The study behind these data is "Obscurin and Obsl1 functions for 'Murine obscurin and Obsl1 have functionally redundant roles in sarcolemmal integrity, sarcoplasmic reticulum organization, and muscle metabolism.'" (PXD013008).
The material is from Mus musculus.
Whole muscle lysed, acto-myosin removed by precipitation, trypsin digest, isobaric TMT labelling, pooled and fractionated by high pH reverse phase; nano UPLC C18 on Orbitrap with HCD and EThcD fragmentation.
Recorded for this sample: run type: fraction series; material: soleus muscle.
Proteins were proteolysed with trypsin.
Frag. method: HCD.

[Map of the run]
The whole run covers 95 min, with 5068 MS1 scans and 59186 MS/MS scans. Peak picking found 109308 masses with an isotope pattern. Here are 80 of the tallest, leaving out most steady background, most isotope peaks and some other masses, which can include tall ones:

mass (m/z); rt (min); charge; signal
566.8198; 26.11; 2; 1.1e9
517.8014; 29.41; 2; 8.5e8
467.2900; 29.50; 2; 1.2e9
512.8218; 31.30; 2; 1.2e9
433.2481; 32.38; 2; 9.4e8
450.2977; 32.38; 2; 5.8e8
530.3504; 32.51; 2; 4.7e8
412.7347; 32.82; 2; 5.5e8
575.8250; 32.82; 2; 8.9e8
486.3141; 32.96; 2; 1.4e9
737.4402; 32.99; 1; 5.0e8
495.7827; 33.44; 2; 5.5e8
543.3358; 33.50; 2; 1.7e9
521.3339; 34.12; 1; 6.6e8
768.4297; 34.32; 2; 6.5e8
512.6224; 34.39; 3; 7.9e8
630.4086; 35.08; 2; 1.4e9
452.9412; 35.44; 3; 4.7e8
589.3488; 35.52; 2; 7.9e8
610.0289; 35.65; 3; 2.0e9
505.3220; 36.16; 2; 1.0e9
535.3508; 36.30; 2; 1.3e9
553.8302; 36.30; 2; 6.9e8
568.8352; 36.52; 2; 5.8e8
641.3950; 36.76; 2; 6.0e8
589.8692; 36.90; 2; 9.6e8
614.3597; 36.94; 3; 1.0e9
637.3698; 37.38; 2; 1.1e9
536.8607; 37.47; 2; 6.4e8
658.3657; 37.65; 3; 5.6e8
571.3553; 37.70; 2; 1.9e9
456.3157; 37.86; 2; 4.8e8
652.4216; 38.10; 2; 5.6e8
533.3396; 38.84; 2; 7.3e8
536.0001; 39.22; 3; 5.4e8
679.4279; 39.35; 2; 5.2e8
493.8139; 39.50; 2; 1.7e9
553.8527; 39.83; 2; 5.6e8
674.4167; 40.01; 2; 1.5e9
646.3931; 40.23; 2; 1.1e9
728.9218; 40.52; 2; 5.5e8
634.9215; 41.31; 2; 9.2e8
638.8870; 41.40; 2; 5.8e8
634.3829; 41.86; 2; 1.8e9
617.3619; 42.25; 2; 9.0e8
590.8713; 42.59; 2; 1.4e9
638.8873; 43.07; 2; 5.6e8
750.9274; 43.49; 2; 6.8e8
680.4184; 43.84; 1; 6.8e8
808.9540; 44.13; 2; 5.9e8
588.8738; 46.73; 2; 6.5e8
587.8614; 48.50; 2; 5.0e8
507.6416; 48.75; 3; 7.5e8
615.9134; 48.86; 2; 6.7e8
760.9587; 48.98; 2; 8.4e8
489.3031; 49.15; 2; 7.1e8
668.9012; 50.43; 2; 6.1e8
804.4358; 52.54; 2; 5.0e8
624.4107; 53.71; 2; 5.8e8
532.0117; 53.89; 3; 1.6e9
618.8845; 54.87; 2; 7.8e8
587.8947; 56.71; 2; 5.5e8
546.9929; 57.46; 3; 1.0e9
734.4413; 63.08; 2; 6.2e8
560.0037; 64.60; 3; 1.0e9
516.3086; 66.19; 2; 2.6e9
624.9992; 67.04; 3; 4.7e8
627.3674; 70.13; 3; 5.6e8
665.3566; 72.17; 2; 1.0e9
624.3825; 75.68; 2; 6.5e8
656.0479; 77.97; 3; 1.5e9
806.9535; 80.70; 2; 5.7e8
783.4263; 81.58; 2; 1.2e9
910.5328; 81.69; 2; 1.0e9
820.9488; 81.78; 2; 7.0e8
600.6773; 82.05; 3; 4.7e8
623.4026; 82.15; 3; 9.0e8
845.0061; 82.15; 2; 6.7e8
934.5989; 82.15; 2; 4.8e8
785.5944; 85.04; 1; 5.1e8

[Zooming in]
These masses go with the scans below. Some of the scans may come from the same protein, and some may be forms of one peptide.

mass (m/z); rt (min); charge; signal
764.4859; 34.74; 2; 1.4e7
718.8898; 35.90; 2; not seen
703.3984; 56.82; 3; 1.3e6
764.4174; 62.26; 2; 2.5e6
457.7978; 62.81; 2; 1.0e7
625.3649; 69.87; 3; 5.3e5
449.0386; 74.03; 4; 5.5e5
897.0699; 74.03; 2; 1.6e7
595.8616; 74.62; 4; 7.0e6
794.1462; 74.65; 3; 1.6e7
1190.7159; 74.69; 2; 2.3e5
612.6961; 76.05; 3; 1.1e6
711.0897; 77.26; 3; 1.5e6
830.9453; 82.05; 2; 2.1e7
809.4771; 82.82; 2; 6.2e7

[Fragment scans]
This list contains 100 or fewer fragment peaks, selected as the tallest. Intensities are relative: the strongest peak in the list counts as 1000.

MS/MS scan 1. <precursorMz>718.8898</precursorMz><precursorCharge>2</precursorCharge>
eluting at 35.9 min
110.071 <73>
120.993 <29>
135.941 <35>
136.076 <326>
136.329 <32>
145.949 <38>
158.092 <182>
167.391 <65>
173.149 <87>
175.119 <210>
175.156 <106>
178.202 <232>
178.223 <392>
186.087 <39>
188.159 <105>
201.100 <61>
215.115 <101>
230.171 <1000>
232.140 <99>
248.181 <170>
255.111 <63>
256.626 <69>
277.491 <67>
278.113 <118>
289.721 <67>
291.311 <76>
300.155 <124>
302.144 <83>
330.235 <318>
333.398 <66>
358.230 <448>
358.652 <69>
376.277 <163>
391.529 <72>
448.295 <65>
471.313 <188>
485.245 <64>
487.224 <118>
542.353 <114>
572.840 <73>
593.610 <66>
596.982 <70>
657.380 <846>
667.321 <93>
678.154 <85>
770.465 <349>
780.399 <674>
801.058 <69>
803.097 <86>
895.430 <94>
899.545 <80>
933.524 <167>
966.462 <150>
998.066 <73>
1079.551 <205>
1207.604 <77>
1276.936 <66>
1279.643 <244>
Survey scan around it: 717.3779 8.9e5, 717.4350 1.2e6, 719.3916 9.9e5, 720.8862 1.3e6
Rank 1: (tmt)-QLADLYNASGR
Estimated confidence: 99%
Other possibilities: -
Fragment matches:
- imm. Y, 136.076
- y_1-NH3, 158.092
- y_1, 175.119
- internal NA, 186.087
- y_2-NH3, 215.115
- whole tag, 230.171
- y_2, 232.140
- internal YN, 278.113
- internal LAD, 300.155
- y_3-NH3, 302.144
- a_1, 330.235
- b_1, 358.230
- b_2, 471.313
- y_5-NH3, 487.224
- b_3, 542.353
- b_4, 657.380
- y_6, 667.321
- b_5, 770.465
- y_7, 780.399
- y_8, 895.430
- b_6, 933.524
- y_9, 966.462
- y_10, 1079.551

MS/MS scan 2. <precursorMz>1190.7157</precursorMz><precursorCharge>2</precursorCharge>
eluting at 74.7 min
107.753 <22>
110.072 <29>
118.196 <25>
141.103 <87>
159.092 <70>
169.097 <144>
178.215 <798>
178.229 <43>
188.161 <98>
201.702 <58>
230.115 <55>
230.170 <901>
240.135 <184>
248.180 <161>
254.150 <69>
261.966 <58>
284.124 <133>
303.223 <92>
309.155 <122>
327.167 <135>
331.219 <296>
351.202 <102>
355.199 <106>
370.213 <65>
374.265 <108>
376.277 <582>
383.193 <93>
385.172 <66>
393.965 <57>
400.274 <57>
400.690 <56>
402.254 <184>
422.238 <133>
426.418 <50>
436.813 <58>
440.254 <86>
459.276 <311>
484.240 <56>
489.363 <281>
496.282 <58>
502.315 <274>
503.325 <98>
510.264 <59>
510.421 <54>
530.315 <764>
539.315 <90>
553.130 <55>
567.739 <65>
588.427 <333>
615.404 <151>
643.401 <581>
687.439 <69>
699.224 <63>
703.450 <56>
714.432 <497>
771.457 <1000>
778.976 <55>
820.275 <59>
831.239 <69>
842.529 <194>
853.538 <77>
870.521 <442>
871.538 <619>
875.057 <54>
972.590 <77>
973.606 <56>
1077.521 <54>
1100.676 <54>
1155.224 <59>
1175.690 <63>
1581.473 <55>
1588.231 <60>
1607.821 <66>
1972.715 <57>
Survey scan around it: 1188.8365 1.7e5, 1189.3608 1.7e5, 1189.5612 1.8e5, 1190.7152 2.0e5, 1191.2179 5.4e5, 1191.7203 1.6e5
Rank 1: (tmt)-TAGALAGVPAASLVTPADVIK(tmt)
Estimated confidence: 99%
Other possibilities: -
Fragment matches:
- internal PA-CO, 141.103
- internal PA, 169.097
- internal AAS, 230.115
- whole tag, 230.170
- internal PAA, 240.135
- internal GVP, 254.150
- internal PAD, 284.124
- a_1, 303.223
- internal PAAS, 327.167
- b_1, 331.219
- a_2, 374.265
- y_1, 376.277
- internal PADV, 383.193
- internal TPAD, 385.172
- b_2, 402.254
- b_3, 459.276
- y_2, 489.363
- a_4, 502.315
- b_4, 530.315
- internal PAASLV, 539.315
- y_3, 588.427
- a_5, 615.404
- b_5, 643.401
- y_4, 703.450
- b_6, 714.432
- b_7, 771.457
- a_8, 842.529
- y_6-H2O, 853.538
- b_8, 870.521
- y_6, 871.538
- y_7, 972.590

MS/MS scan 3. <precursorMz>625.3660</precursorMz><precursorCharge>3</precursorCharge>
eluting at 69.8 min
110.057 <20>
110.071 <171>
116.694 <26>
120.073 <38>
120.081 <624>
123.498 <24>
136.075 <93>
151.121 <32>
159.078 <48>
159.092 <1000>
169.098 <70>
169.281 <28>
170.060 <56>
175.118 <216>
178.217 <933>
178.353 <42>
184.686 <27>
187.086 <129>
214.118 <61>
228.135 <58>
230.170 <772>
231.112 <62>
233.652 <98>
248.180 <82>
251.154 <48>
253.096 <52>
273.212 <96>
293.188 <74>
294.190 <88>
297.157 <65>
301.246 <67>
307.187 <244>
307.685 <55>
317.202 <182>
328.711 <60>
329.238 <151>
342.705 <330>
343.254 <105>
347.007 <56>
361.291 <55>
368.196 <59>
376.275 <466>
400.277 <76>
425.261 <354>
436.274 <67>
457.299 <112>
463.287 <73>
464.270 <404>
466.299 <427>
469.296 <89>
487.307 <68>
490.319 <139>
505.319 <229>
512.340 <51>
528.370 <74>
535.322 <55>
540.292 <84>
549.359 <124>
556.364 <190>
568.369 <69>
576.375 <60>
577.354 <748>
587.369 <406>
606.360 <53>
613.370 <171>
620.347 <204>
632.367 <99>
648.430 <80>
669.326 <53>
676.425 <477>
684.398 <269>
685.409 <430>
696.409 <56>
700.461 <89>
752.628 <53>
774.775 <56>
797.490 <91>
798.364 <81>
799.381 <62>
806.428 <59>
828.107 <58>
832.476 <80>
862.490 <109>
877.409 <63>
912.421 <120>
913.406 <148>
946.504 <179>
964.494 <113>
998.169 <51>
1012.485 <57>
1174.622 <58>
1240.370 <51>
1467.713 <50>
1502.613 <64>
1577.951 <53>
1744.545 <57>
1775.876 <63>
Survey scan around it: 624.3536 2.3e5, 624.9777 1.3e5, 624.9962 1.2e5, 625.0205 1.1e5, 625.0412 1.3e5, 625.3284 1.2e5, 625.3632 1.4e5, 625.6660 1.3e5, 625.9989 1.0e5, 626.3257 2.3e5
Rank 1: (tmt)-LGGVEFNIDLPNK(tmt)
Estimated confidence: 99%
Other possibilities: -
Fragment matches:
- imm. F, 120.081
- internal GGV, 214.118
- whole tag, 230.170
- y_3²⁺, 294.190
- b_1, 343.254
- y_1, 376.275
- b_2, 400.277
- b_3, 457.299
- y_2, 490.319
- a_4, 528.370
- b_4, 556.364
- y_3, 587.369
- b_5, 685.409
- y_4, 700.461
- b_6, 832.476
- b_7, 946.504
- b_9, 1174.622
Likely interfering peptide: (tmt)-SFLVWVNEEDHLR [z=3] - y_1 175.118, y_3 425.261, b_2 464.270, y_4 540.292, b_3 577.354, y_5 669.326, b_4 676.425, y_7 912.421

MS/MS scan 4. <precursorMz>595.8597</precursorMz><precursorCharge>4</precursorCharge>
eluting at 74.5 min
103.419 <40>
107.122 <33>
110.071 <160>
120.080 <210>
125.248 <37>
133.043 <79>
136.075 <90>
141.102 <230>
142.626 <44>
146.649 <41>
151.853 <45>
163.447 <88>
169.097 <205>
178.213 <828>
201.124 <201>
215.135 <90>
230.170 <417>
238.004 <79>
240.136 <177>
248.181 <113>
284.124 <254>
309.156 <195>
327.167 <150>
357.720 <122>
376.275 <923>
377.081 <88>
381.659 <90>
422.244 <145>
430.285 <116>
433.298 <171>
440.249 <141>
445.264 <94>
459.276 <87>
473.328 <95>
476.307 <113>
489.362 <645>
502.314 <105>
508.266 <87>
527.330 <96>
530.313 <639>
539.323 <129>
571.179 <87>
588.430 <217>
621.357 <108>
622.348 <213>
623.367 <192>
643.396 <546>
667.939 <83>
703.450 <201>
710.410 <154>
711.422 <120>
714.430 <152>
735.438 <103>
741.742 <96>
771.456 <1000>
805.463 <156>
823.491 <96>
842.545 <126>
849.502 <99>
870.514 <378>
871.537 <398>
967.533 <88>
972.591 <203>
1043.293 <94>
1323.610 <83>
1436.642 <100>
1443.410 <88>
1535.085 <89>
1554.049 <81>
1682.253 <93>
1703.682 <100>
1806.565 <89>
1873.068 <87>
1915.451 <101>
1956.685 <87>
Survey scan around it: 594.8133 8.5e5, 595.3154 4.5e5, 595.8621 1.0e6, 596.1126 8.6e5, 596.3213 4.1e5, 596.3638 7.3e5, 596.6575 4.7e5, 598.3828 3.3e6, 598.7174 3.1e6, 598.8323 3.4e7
Same neutral mass as scan 2, at another charge and at about the same time. Recurring here: scan 2's b_7, b_8, y_1, y_2, y_3, y_4, y_6 and y_7.
Rank 1: (tmt)-TAGALAGVPAASLVTPADVIK(tmt)
Estimated confidence: 99%
Other possibilities: -
Fragment matches:
- internal PA-CO, 141.102
- internal PA, 169.097
- internal SL, 201.124
- whole tag, 230.170
- internal PAA, 240.136
- internal PAD, 284.124
- internal PAAS, 327.167
- y_1, 376.275
- internal PAASL, 440.249
- b_3, 459.276
- y_2, 489.362
- y_8-H2O²⁺, 527.330
- b_4, 530.313
- y_3, 588.430
- b_5, 643.396
- y_4, 703.450
- b_6, 714.430
- b_7, 771.456
- b_8, 870.514
- y_6, 871.537
- y_7, 972.591

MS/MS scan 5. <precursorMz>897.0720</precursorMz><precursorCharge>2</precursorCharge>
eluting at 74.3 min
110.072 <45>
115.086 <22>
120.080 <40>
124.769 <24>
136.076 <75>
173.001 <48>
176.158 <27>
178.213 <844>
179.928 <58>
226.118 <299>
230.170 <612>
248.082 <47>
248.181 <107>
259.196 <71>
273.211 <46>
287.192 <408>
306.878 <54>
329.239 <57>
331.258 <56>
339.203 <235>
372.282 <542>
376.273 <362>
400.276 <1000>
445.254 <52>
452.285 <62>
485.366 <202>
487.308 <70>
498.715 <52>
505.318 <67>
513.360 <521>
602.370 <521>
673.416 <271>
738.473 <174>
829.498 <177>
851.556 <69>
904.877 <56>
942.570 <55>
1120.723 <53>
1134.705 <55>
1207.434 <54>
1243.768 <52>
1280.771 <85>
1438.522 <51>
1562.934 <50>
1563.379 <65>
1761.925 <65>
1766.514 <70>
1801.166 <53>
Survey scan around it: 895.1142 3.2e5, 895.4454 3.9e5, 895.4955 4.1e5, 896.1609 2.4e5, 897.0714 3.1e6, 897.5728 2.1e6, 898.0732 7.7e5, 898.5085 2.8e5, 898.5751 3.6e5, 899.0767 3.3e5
Rank 1: (tmt)-GLIPQLIGVAPEK(tmt)
Estimated confidence: 60%
Other possibilities: (tmt)-GLLPQLLGVAPEK(tmt) - 40%
These differ only by I and L, which have the same mass.
Fragment matches for the leading candidate:
- internal PQ, 226.118
- whole tag, 230.170
- a_1, 259.196
- b_1, 287.192
- internal IPQ, 339.203
- a_2, 372.282
- y_1, 376.273
- b_2, 400.276
- internal LIPQ, 452.285
- a_3, 485.366
- y_2-H2O, 487.308
- y_2, 505.318
- b_3, 513.360
- y_3, 602.370
- b_5, 738.473
- y_6, 829.498
- b_6, 851.556
- b_9, 1120.723
- y_10, 1280.771

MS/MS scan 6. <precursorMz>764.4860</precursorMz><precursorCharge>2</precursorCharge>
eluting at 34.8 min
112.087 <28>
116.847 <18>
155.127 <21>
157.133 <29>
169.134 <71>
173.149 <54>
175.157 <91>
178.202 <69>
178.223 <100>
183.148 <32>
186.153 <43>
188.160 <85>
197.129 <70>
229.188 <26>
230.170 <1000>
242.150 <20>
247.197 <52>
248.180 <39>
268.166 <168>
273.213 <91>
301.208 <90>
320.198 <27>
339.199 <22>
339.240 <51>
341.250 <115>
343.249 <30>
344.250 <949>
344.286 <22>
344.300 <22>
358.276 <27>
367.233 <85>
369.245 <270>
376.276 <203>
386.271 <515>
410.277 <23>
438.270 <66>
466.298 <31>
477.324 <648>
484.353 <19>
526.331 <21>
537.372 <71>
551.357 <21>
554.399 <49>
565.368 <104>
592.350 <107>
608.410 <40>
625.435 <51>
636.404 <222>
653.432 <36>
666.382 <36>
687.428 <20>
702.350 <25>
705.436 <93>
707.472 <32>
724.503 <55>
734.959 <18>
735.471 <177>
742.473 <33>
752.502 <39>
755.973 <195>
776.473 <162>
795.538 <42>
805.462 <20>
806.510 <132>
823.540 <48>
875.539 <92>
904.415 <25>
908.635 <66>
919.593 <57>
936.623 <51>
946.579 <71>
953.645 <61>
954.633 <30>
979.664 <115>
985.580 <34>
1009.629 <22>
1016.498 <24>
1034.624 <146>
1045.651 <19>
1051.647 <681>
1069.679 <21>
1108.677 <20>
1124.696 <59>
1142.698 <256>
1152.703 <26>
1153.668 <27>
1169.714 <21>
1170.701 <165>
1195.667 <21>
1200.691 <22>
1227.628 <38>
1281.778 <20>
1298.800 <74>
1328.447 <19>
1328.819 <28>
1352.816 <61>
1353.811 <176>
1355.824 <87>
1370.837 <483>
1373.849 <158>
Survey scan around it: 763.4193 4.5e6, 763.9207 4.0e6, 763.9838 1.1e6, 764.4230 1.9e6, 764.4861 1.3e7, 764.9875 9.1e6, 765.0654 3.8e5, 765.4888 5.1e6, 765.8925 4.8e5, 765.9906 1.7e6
Rank 1: (tmt)-RPVDLLGATK(tmt)
Estimated confidence: 95%
Other possibilities: -
Fragment matches:
- imm. R-NH3, 112.087
- whole tag, 230.170
- internal LGA, 242.150
- a_1, 358.276
- y_1, 376.276
- b_1, 386.271
- b_2-NH3, 466.298
- y_2, 477.324
- b_8²⁺, 526.331
- a_3, 554.399
- b_3-NH3, 565.368
- p-NH3²⁺, 755.973
- y_7, 946.579
- b_8-NH3, 1034.624
- y_8, 1045.651
- b_8, 1051.647
- y_9-H2O, 1124.696
- y_9, 1142.698
- b_9, 1152.703

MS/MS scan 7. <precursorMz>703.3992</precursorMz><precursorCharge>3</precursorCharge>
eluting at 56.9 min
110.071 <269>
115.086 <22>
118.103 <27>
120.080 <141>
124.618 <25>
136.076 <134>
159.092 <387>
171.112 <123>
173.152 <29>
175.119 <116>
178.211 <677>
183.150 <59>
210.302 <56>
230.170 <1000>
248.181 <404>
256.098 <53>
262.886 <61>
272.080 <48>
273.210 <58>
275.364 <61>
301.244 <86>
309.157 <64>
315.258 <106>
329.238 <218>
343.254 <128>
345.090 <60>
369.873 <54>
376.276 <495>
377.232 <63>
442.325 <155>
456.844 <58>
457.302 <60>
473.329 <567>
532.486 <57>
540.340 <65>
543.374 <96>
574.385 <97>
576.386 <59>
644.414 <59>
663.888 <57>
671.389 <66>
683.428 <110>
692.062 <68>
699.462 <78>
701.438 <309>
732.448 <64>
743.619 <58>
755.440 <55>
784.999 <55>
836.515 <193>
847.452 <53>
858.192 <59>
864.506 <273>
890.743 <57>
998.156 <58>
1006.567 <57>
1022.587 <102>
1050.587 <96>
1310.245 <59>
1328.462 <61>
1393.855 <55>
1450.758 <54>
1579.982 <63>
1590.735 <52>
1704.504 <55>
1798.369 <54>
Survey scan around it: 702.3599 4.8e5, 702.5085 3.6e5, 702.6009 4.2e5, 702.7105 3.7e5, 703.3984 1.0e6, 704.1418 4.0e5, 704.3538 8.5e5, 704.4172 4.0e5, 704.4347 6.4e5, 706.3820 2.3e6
Rank 1: (tmt)-VLTTGYWPTQSATPK(tmt)
Estimated confidence: 99%
Other possibilities: -
Fragment matches:
- imm. Y, 136.076
- imm. W, 159.092
- whole tag, 230.170
- a_1, 301.244
- b_1, 329.238
- y_1, 376.276
- b_2, 442.325
- y_2, 473.329
- b_3, 543.374
- y_3, 574.385
- b_4, 644.414
- b_5-H2O, 683.428
- b_5, 701.438
- y_5, 732.448
- a_6, 836.515
- b_6, 864.506
- a_7, 1022.587
- b_7, 1050.587

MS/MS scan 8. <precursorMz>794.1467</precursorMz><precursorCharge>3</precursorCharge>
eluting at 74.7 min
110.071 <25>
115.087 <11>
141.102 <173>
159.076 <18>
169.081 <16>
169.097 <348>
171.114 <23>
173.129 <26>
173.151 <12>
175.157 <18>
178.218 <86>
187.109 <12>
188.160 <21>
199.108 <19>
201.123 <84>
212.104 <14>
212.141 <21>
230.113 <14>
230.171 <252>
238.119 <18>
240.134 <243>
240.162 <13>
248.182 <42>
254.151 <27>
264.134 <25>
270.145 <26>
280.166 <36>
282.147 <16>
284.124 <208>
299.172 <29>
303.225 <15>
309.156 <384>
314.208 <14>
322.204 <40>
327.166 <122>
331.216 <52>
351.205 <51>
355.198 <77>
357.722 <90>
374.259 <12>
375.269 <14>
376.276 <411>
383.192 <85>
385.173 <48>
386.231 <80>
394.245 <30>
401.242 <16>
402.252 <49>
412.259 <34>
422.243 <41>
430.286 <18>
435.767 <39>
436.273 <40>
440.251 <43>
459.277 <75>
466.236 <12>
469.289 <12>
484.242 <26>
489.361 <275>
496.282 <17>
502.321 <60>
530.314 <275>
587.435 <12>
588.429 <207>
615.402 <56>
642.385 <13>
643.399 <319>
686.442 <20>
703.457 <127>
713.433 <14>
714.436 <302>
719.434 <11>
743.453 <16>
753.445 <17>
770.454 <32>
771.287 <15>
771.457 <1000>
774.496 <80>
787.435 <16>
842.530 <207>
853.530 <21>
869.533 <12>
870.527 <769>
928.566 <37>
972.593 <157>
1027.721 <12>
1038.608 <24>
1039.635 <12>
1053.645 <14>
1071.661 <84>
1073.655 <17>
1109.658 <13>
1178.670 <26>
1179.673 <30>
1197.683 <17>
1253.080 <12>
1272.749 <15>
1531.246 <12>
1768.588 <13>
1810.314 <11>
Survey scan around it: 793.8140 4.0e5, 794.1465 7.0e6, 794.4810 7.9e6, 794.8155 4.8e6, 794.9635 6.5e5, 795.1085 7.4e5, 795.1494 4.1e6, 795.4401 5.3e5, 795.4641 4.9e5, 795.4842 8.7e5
The same neutral mass as scan 2, in a different charge state and at about the same time. Shared peaks include that scan's b_6, b_7, b_8, y_1, y_2, y_3, y_4 and y_7.
Rank 1: (tmt)-TAGALAGVPAASLVTPADVIK(tmt)
Estimated confidence: 99%
Other possibilities: -
Fragment matches:
- internal PA-CO, 141.102
- internal AS, 159.076
- internal PA, 169.097
- internal TP-CO, 171.114
- internal SL-CO, 173.129
- internal TP, 199.108
- internal SL, 201.123
- internal AAS-H2O, 212.104
- internal AAS, 230.113
- whole tag, 230.171
- internal PAA, 240.134
- internal GVP, 254.151
- internal TPA, 270.145
- internal PAD, 284.124
- a_1, 303.225
- internal LVT, 314.208
- internal PAAS, 327.166
- b_1, 331.216
- a_2, 374.259
- y_1, 376.276
- internal PADV, 383.192
- internal TPAD, 385.173
- internal SLVT, 401.242
- b_2, 402.252
- y_6²⁺, 436.273
- internal PAASL, 440.251
- b_3, 459.277
- y_2, 489.361
- a_4, 502.321
- b_4, 530.314
- y_3, 588.429
- a_5, 615.402
- b_5, 643.399
- a_6, 686.442
- y_4, 703.457
- b_6, 714.436
- b_7-H2O, 753.445
- b_7, 771.457
- y_5, 774.496
- a_8, 842.530
- y_6-H2O, 853.530
- b_8, 870.527
- y_7, 972.593
- b_10, 1038.608
- y_8-H2O, 1053.645
- y_8, 1071.661
- b_11, 1109.658
- b_12-H2O, 1178.670
- b_12-H2O isotope, 1179.673

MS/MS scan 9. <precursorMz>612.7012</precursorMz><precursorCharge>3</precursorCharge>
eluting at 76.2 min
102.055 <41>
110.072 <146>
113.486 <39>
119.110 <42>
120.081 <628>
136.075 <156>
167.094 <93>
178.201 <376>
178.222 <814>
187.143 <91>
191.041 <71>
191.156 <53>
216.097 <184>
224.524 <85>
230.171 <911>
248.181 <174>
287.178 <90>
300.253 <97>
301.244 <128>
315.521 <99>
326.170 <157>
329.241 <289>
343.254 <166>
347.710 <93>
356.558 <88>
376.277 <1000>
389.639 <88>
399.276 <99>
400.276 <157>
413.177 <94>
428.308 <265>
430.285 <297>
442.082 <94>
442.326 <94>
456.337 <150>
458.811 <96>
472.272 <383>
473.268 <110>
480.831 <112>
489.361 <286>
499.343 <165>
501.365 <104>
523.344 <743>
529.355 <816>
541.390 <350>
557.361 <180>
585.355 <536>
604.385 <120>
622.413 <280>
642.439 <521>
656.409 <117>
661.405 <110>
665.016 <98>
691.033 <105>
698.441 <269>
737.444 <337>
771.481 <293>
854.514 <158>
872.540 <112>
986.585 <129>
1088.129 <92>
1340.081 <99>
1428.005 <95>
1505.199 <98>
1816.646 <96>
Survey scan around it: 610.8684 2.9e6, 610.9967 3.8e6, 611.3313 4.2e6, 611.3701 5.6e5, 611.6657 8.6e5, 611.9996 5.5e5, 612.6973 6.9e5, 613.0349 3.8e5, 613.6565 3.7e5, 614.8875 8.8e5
Rank 1: (tmt)-SLVLETNLDVFK(tmt)
Estimated confidence: 98%
Other possibilities: -
Fragment matches:
- imm. E, 102.055
- imm. F, 120.081
- whole tag, 230.171
- y_1, 376.277
- b_2, 430.285
- a_3, 501.365
- y_2, 523.344
- b_3, 529.355
- y_3, 622.413
- b_4, 642.439
- y_4, 737.444
- b_5, 771.481
- b_6-H2O, 854.514
- b_6, 872.540
- b_7, 986.585

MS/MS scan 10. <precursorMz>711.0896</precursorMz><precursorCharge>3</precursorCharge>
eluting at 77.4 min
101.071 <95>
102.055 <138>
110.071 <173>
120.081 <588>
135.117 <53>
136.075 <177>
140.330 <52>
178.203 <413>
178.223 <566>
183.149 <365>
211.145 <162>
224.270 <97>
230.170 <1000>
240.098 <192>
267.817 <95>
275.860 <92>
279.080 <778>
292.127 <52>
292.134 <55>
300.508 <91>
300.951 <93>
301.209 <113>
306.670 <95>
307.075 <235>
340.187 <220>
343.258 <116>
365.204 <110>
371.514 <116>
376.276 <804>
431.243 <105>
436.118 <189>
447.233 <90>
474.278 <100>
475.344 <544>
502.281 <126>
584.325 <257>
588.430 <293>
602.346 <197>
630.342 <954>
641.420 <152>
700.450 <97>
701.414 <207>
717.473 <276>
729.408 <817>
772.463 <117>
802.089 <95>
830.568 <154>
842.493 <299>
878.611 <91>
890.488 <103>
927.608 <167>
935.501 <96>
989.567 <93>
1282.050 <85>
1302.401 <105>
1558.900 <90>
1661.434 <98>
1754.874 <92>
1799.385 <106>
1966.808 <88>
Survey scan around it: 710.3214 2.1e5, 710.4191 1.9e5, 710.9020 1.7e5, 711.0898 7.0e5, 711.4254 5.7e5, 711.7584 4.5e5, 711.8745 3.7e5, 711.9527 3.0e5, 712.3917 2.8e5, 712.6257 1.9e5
Rank 1: (tmt)-AGGSQVIFTNPLEIVK(tmt)
Estimated confidence: 99%
Other possibilities: -
Fragment matches:
- imm. Q, 101.071
- imm. E, 102.055
- imm. F, 120.081
- whole tag, 230.170
- b_1, 301.209
- internal PLE, 340.187
- y_1, 376.276
- y_2, 475.344
- b_4, 502.281
- y_3, 588.430
- a_5, 602.346
- b_5, 630.342
- y_4-NH3, 700.450
- a_6, 701.414
- y_4, 717.473
- b_6, 729.408
- y_5, 830.568
- b_7, 842.493
- y_6, 927.608
- b_8, 989.567

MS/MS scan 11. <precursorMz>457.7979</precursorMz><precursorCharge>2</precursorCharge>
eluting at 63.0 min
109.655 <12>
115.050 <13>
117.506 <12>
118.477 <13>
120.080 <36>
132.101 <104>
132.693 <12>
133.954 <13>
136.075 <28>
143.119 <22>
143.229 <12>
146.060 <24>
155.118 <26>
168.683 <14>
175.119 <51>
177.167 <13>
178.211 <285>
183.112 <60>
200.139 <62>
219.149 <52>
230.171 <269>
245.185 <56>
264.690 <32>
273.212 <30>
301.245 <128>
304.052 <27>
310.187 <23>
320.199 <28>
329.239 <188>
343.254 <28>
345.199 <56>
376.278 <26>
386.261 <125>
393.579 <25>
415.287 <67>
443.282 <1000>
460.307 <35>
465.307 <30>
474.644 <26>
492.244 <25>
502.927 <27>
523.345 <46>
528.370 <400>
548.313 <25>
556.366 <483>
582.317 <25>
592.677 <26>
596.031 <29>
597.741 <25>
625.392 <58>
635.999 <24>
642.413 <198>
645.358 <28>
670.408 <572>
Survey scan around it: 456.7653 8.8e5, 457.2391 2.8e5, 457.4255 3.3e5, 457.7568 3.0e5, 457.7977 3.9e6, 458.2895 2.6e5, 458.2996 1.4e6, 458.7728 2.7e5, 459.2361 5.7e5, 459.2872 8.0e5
Rank 1: (tmt)-VGGINLL
Estimated confidence: 98%
Other possibilities: -
Fragment matches:
- internal GG, 115.050
- y_1, 132.101
- whole tag, 230.171
- y_2, 245.185
- a_1, 301.245
- b_1, 329.239
- b_2, 386.261
- a_3, 415.287
- b_3, 443.282
- a_4, 528.370
- b_4, 556.366
- a_5, 642.413
- b_5, 670.408

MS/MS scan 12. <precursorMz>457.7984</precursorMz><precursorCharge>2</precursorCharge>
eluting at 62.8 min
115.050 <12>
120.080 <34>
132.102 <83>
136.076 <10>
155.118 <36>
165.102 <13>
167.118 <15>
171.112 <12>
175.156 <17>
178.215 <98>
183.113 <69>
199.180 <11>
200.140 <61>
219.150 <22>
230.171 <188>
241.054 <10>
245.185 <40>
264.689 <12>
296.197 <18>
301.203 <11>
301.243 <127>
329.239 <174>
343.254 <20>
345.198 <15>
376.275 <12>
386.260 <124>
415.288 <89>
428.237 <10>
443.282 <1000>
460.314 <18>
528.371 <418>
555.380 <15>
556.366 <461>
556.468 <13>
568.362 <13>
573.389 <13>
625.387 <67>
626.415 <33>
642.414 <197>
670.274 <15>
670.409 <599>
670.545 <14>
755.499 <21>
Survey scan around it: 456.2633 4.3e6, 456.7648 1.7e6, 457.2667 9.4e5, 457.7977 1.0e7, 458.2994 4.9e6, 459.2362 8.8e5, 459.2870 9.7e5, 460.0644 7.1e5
The same precursor as scan 11 and at about the same time. Recurring here: scan 11's b_1, b_2, b_3, b_4, b_5, y_1 and y_2.
Rank 1: (tmt)-VGGINLL
Estimated confidence: 99%
Other possibilities: -
Fragment matches:
- internal GG, 115.050
- y_1, 132.102
- internal GI, 171.112
- whole tag, 230.171
- y_2, 245.185
- a_1, 301.243
- b_1, 329.239
- b_2, 386.260
- a_3, 415.288
- b_3, 443.282
- a_4, 528.371
- b_4, 556.366
- a_5, 642.414
- b_5, 670.409

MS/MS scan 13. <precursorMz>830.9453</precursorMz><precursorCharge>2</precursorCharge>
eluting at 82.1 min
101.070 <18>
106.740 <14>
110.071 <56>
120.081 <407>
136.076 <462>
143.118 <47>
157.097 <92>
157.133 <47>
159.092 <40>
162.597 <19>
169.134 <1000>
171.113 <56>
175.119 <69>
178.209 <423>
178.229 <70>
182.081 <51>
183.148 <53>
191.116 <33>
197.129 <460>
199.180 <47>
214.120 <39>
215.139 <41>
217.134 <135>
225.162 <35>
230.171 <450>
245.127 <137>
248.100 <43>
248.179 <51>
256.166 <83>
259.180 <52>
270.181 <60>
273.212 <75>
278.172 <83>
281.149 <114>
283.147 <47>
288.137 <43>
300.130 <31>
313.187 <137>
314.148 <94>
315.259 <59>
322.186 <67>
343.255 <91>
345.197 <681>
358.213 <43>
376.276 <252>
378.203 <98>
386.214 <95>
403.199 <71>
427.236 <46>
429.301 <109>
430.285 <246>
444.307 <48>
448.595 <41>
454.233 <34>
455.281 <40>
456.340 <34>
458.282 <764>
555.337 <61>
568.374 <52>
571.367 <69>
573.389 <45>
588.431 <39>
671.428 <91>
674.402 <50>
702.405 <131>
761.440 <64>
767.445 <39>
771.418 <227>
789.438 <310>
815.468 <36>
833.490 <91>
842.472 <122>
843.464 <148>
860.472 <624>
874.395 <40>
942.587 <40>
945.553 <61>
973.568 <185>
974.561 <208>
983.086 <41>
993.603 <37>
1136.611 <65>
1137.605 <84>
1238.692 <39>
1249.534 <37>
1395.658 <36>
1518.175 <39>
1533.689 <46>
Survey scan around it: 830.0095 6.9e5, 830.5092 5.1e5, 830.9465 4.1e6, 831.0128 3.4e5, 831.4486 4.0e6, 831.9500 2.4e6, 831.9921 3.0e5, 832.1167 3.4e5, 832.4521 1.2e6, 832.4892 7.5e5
Rank 1: (tmt)-DIPFSAIYFPVY
Estimated confidence: 99%
Other possibilities: -
Fragment matches:
- imm. F, 120.081
- imm. Y, 136.076
- internal PV-CO, 169.134
- y_1, 182.081
- internal PV, 197.129
- internal PF-CO, 217.134
- whole tag, 230.171
- internal PF, 245.127
- y_2, 281.149
- b_1, 345.197
- internal IPF, 358.213
- y_3, 378.203
- internal PFSA, 403.199
- a_2, 430.285
- b_2, 458.282
- b_3, 555.337
- b_4, 702.405
- a_5, 761.440
- b_5-H2O, 771.418
- b_5, 789.438
- b_6-H2O, 842.472
- b_6, 860.472
- b_7, 973.568
- b_8, 1136.611
- b_8 isotope, 1137.605

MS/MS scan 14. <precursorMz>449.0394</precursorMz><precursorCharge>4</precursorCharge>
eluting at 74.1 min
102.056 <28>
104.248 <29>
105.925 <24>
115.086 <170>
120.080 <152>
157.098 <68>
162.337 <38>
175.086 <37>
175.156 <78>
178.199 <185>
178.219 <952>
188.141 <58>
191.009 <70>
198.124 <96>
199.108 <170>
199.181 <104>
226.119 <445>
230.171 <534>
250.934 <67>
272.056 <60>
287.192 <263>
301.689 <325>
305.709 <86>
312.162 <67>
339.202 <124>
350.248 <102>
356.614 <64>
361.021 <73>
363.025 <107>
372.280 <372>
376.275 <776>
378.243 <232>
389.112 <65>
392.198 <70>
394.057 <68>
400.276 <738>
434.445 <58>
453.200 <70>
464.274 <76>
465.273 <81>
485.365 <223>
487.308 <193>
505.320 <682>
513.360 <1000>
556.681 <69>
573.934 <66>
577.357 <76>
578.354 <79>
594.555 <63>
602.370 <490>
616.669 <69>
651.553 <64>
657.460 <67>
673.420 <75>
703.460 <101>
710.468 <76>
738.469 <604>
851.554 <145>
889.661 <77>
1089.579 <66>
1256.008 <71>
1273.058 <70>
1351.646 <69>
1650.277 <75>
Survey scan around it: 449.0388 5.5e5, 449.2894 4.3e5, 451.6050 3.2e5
Rank 1: (tmt)-GLIPQLIGVAPEK(tmt)
Estimated confidence: 60%
Other possibilities: (tmt)-GLLPQLLGVAPEK(tmt) - 40%
These differ only by I and L, which have the same mass.
Fragment matches for the leading candidate:
- imm. E, 102.056
- internal GV, 157.098
- internal PQ-CO, 198.124
- internal PQ, 226.119
- whole tag, 230.171
- b_1, 287.192
- y_3²⁺, 301.689
- internal IPQ, 339.202
- a_2, 372.280
- y_1, 376.275
- b_2, 400.276
- a_3, 485.365
- y_2-H2O, 487.308
- y_2, 505.320
- b_3, 513.360
- y_3, 602.370
- b_5, 738.469
- b_6, 851.554

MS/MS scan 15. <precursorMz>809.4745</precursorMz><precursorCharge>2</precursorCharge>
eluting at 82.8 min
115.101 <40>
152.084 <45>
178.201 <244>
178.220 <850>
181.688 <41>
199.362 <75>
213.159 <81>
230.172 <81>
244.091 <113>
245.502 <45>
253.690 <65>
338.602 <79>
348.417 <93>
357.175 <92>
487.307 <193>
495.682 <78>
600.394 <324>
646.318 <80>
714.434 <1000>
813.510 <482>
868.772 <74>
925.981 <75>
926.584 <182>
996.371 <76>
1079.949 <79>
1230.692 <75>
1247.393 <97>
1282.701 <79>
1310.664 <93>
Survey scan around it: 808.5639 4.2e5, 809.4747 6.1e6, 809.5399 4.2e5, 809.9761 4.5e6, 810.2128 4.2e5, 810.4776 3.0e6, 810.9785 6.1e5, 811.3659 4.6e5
Rank 1: (tmt)-VSALNVLQDLGLF
Estimated confidence: 80%
Other possibilities: -
Fragment matches:
- internal VL, 213.159
- whole tag, 230.172
- internal QD, 244.091
- internal LQD, 357.175
- b_3, 487.307
- b_4, 600.394
- b_5, 714.434
- b_6, 813.510
- b_7, 926.584

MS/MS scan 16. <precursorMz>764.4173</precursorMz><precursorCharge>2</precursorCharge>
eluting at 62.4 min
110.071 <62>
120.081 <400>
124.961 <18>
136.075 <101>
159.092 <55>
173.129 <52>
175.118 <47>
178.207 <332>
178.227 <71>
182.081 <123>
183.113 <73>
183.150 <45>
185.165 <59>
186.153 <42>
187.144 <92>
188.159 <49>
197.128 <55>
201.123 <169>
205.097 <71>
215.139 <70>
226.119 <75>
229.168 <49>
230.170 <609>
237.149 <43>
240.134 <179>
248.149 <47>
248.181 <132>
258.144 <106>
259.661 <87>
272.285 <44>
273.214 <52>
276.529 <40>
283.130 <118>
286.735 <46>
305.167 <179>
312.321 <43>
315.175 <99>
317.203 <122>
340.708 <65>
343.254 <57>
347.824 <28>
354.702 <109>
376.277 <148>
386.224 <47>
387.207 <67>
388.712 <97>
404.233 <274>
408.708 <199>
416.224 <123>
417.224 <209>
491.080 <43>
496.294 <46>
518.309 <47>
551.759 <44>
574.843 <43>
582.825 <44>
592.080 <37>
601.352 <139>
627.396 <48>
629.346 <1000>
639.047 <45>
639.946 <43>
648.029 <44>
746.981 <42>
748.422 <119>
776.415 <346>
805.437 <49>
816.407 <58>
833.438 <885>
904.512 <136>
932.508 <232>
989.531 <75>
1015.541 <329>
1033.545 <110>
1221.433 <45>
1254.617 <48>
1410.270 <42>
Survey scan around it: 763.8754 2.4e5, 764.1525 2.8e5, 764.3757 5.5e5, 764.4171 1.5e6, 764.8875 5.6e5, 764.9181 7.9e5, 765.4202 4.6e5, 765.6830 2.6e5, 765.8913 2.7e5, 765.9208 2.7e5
Rank 1: (tmt)-SSPQFGVTLVTY
Estimated confidence: 99%
Other possibilities: -
Fragment matches:
- imm. F, 120.081
- imm. Y, 136.075
- internal VT-CO, 173.129
- y_1, 182.081
- internal VT-H2O, 183.113
- internal TL-CO, 187.144
- internal TL-H2O, 197.128
- internal VT, 201.123
- internal FG, 205.097
- internal TL, 215.139
- internal PQ, 226.119
- whole tag, 230.170
- internal GVT-H2O, 240.134
- internal GVT, 258.144
- y_2, 283.130
- b_1, 317.203
- b_2-H2O, 386.224
- b_2, 404.233
- a_4, 601.352
- b_4, 629.346
- a_5, 748.422
- b_5, 776.415
- a_6, 805.437
- b_6-NH3, 816.407
- b_6, 833.438
- a_7, 904.512
- b_7, 932.508
- b_8-H2O, 1015.541
- b_8, 1033.545

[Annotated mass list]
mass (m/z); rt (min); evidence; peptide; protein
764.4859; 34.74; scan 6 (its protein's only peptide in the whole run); (tmt)-RPVDLLGATK(tmt); Dop1b (rests on one peptide)
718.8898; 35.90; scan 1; (tmt)-QLADLYNASGR; Slc25a12
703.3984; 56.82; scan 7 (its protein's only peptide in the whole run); (tmt)-VLTTGYWPTQSATPK(tmt); Cul3 (rests on one peptide)
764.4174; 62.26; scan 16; (tmt)-SSPQFGVTLVTY; Slc25a12
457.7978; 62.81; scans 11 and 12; (tmt)-VGGINLL; Slc25a12 (or a close relative)
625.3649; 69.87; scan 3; (tmt)-LGGVEFNIDLPNK(tmt); Atox1
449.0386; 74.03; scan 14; (tmt)-GLIPQLIGVAPEK(tmt) (I or L uncertain); Slc25a12 (or a close relative)
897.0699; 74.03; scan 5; (tmt)-GLIPQLIGVAPEK(tmt) (I or L uncertain); Slc25a12 (or a close relative)
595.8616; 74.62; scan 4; (tmt)-TAGALAGVPAASLVTPADVIK(tmt); Slc25a12
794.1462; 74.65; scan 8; (tmt)-TAGALAGVPAASLVTPADVIK(tmt); Slc25a12
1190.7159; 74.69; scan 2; (tmt)-TAGALAGVPAASLVTPADVIK(tmt); Slc25a12
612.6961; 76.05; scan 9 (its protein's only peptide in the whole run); (tmt)-SLVLETNLDVFK(tmt); Dhrs7 (rests on one peptide)
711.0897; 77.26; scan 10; (tmt)-AGGSQVIFTNPLEIVK(tmt); Slc25a12 (or a close relative)
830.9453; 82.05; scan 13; (tmt)-DIPFSAIYFPVY; Slc25a12
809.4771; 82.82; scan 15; (tmt)-VSALNVLQDLGLF (uncertain); Slc25a12, if the peptide is right

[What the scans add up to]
- Scans 1, 2, 4, 5, 8, 10, 11, 12, 13, 14 and 16: 7 peptides of Electrogenic aspartate/glutamate antiporter SLC25A12, mitochondrial (Slc25a12, Q8BH59). These scans cover residues 273-283, 391-403, 436-451, 491-502, 516-543 and 587-598 of its 677 residues. 3 of the peptides could also come from a close relative. Scan 15 may belong here too.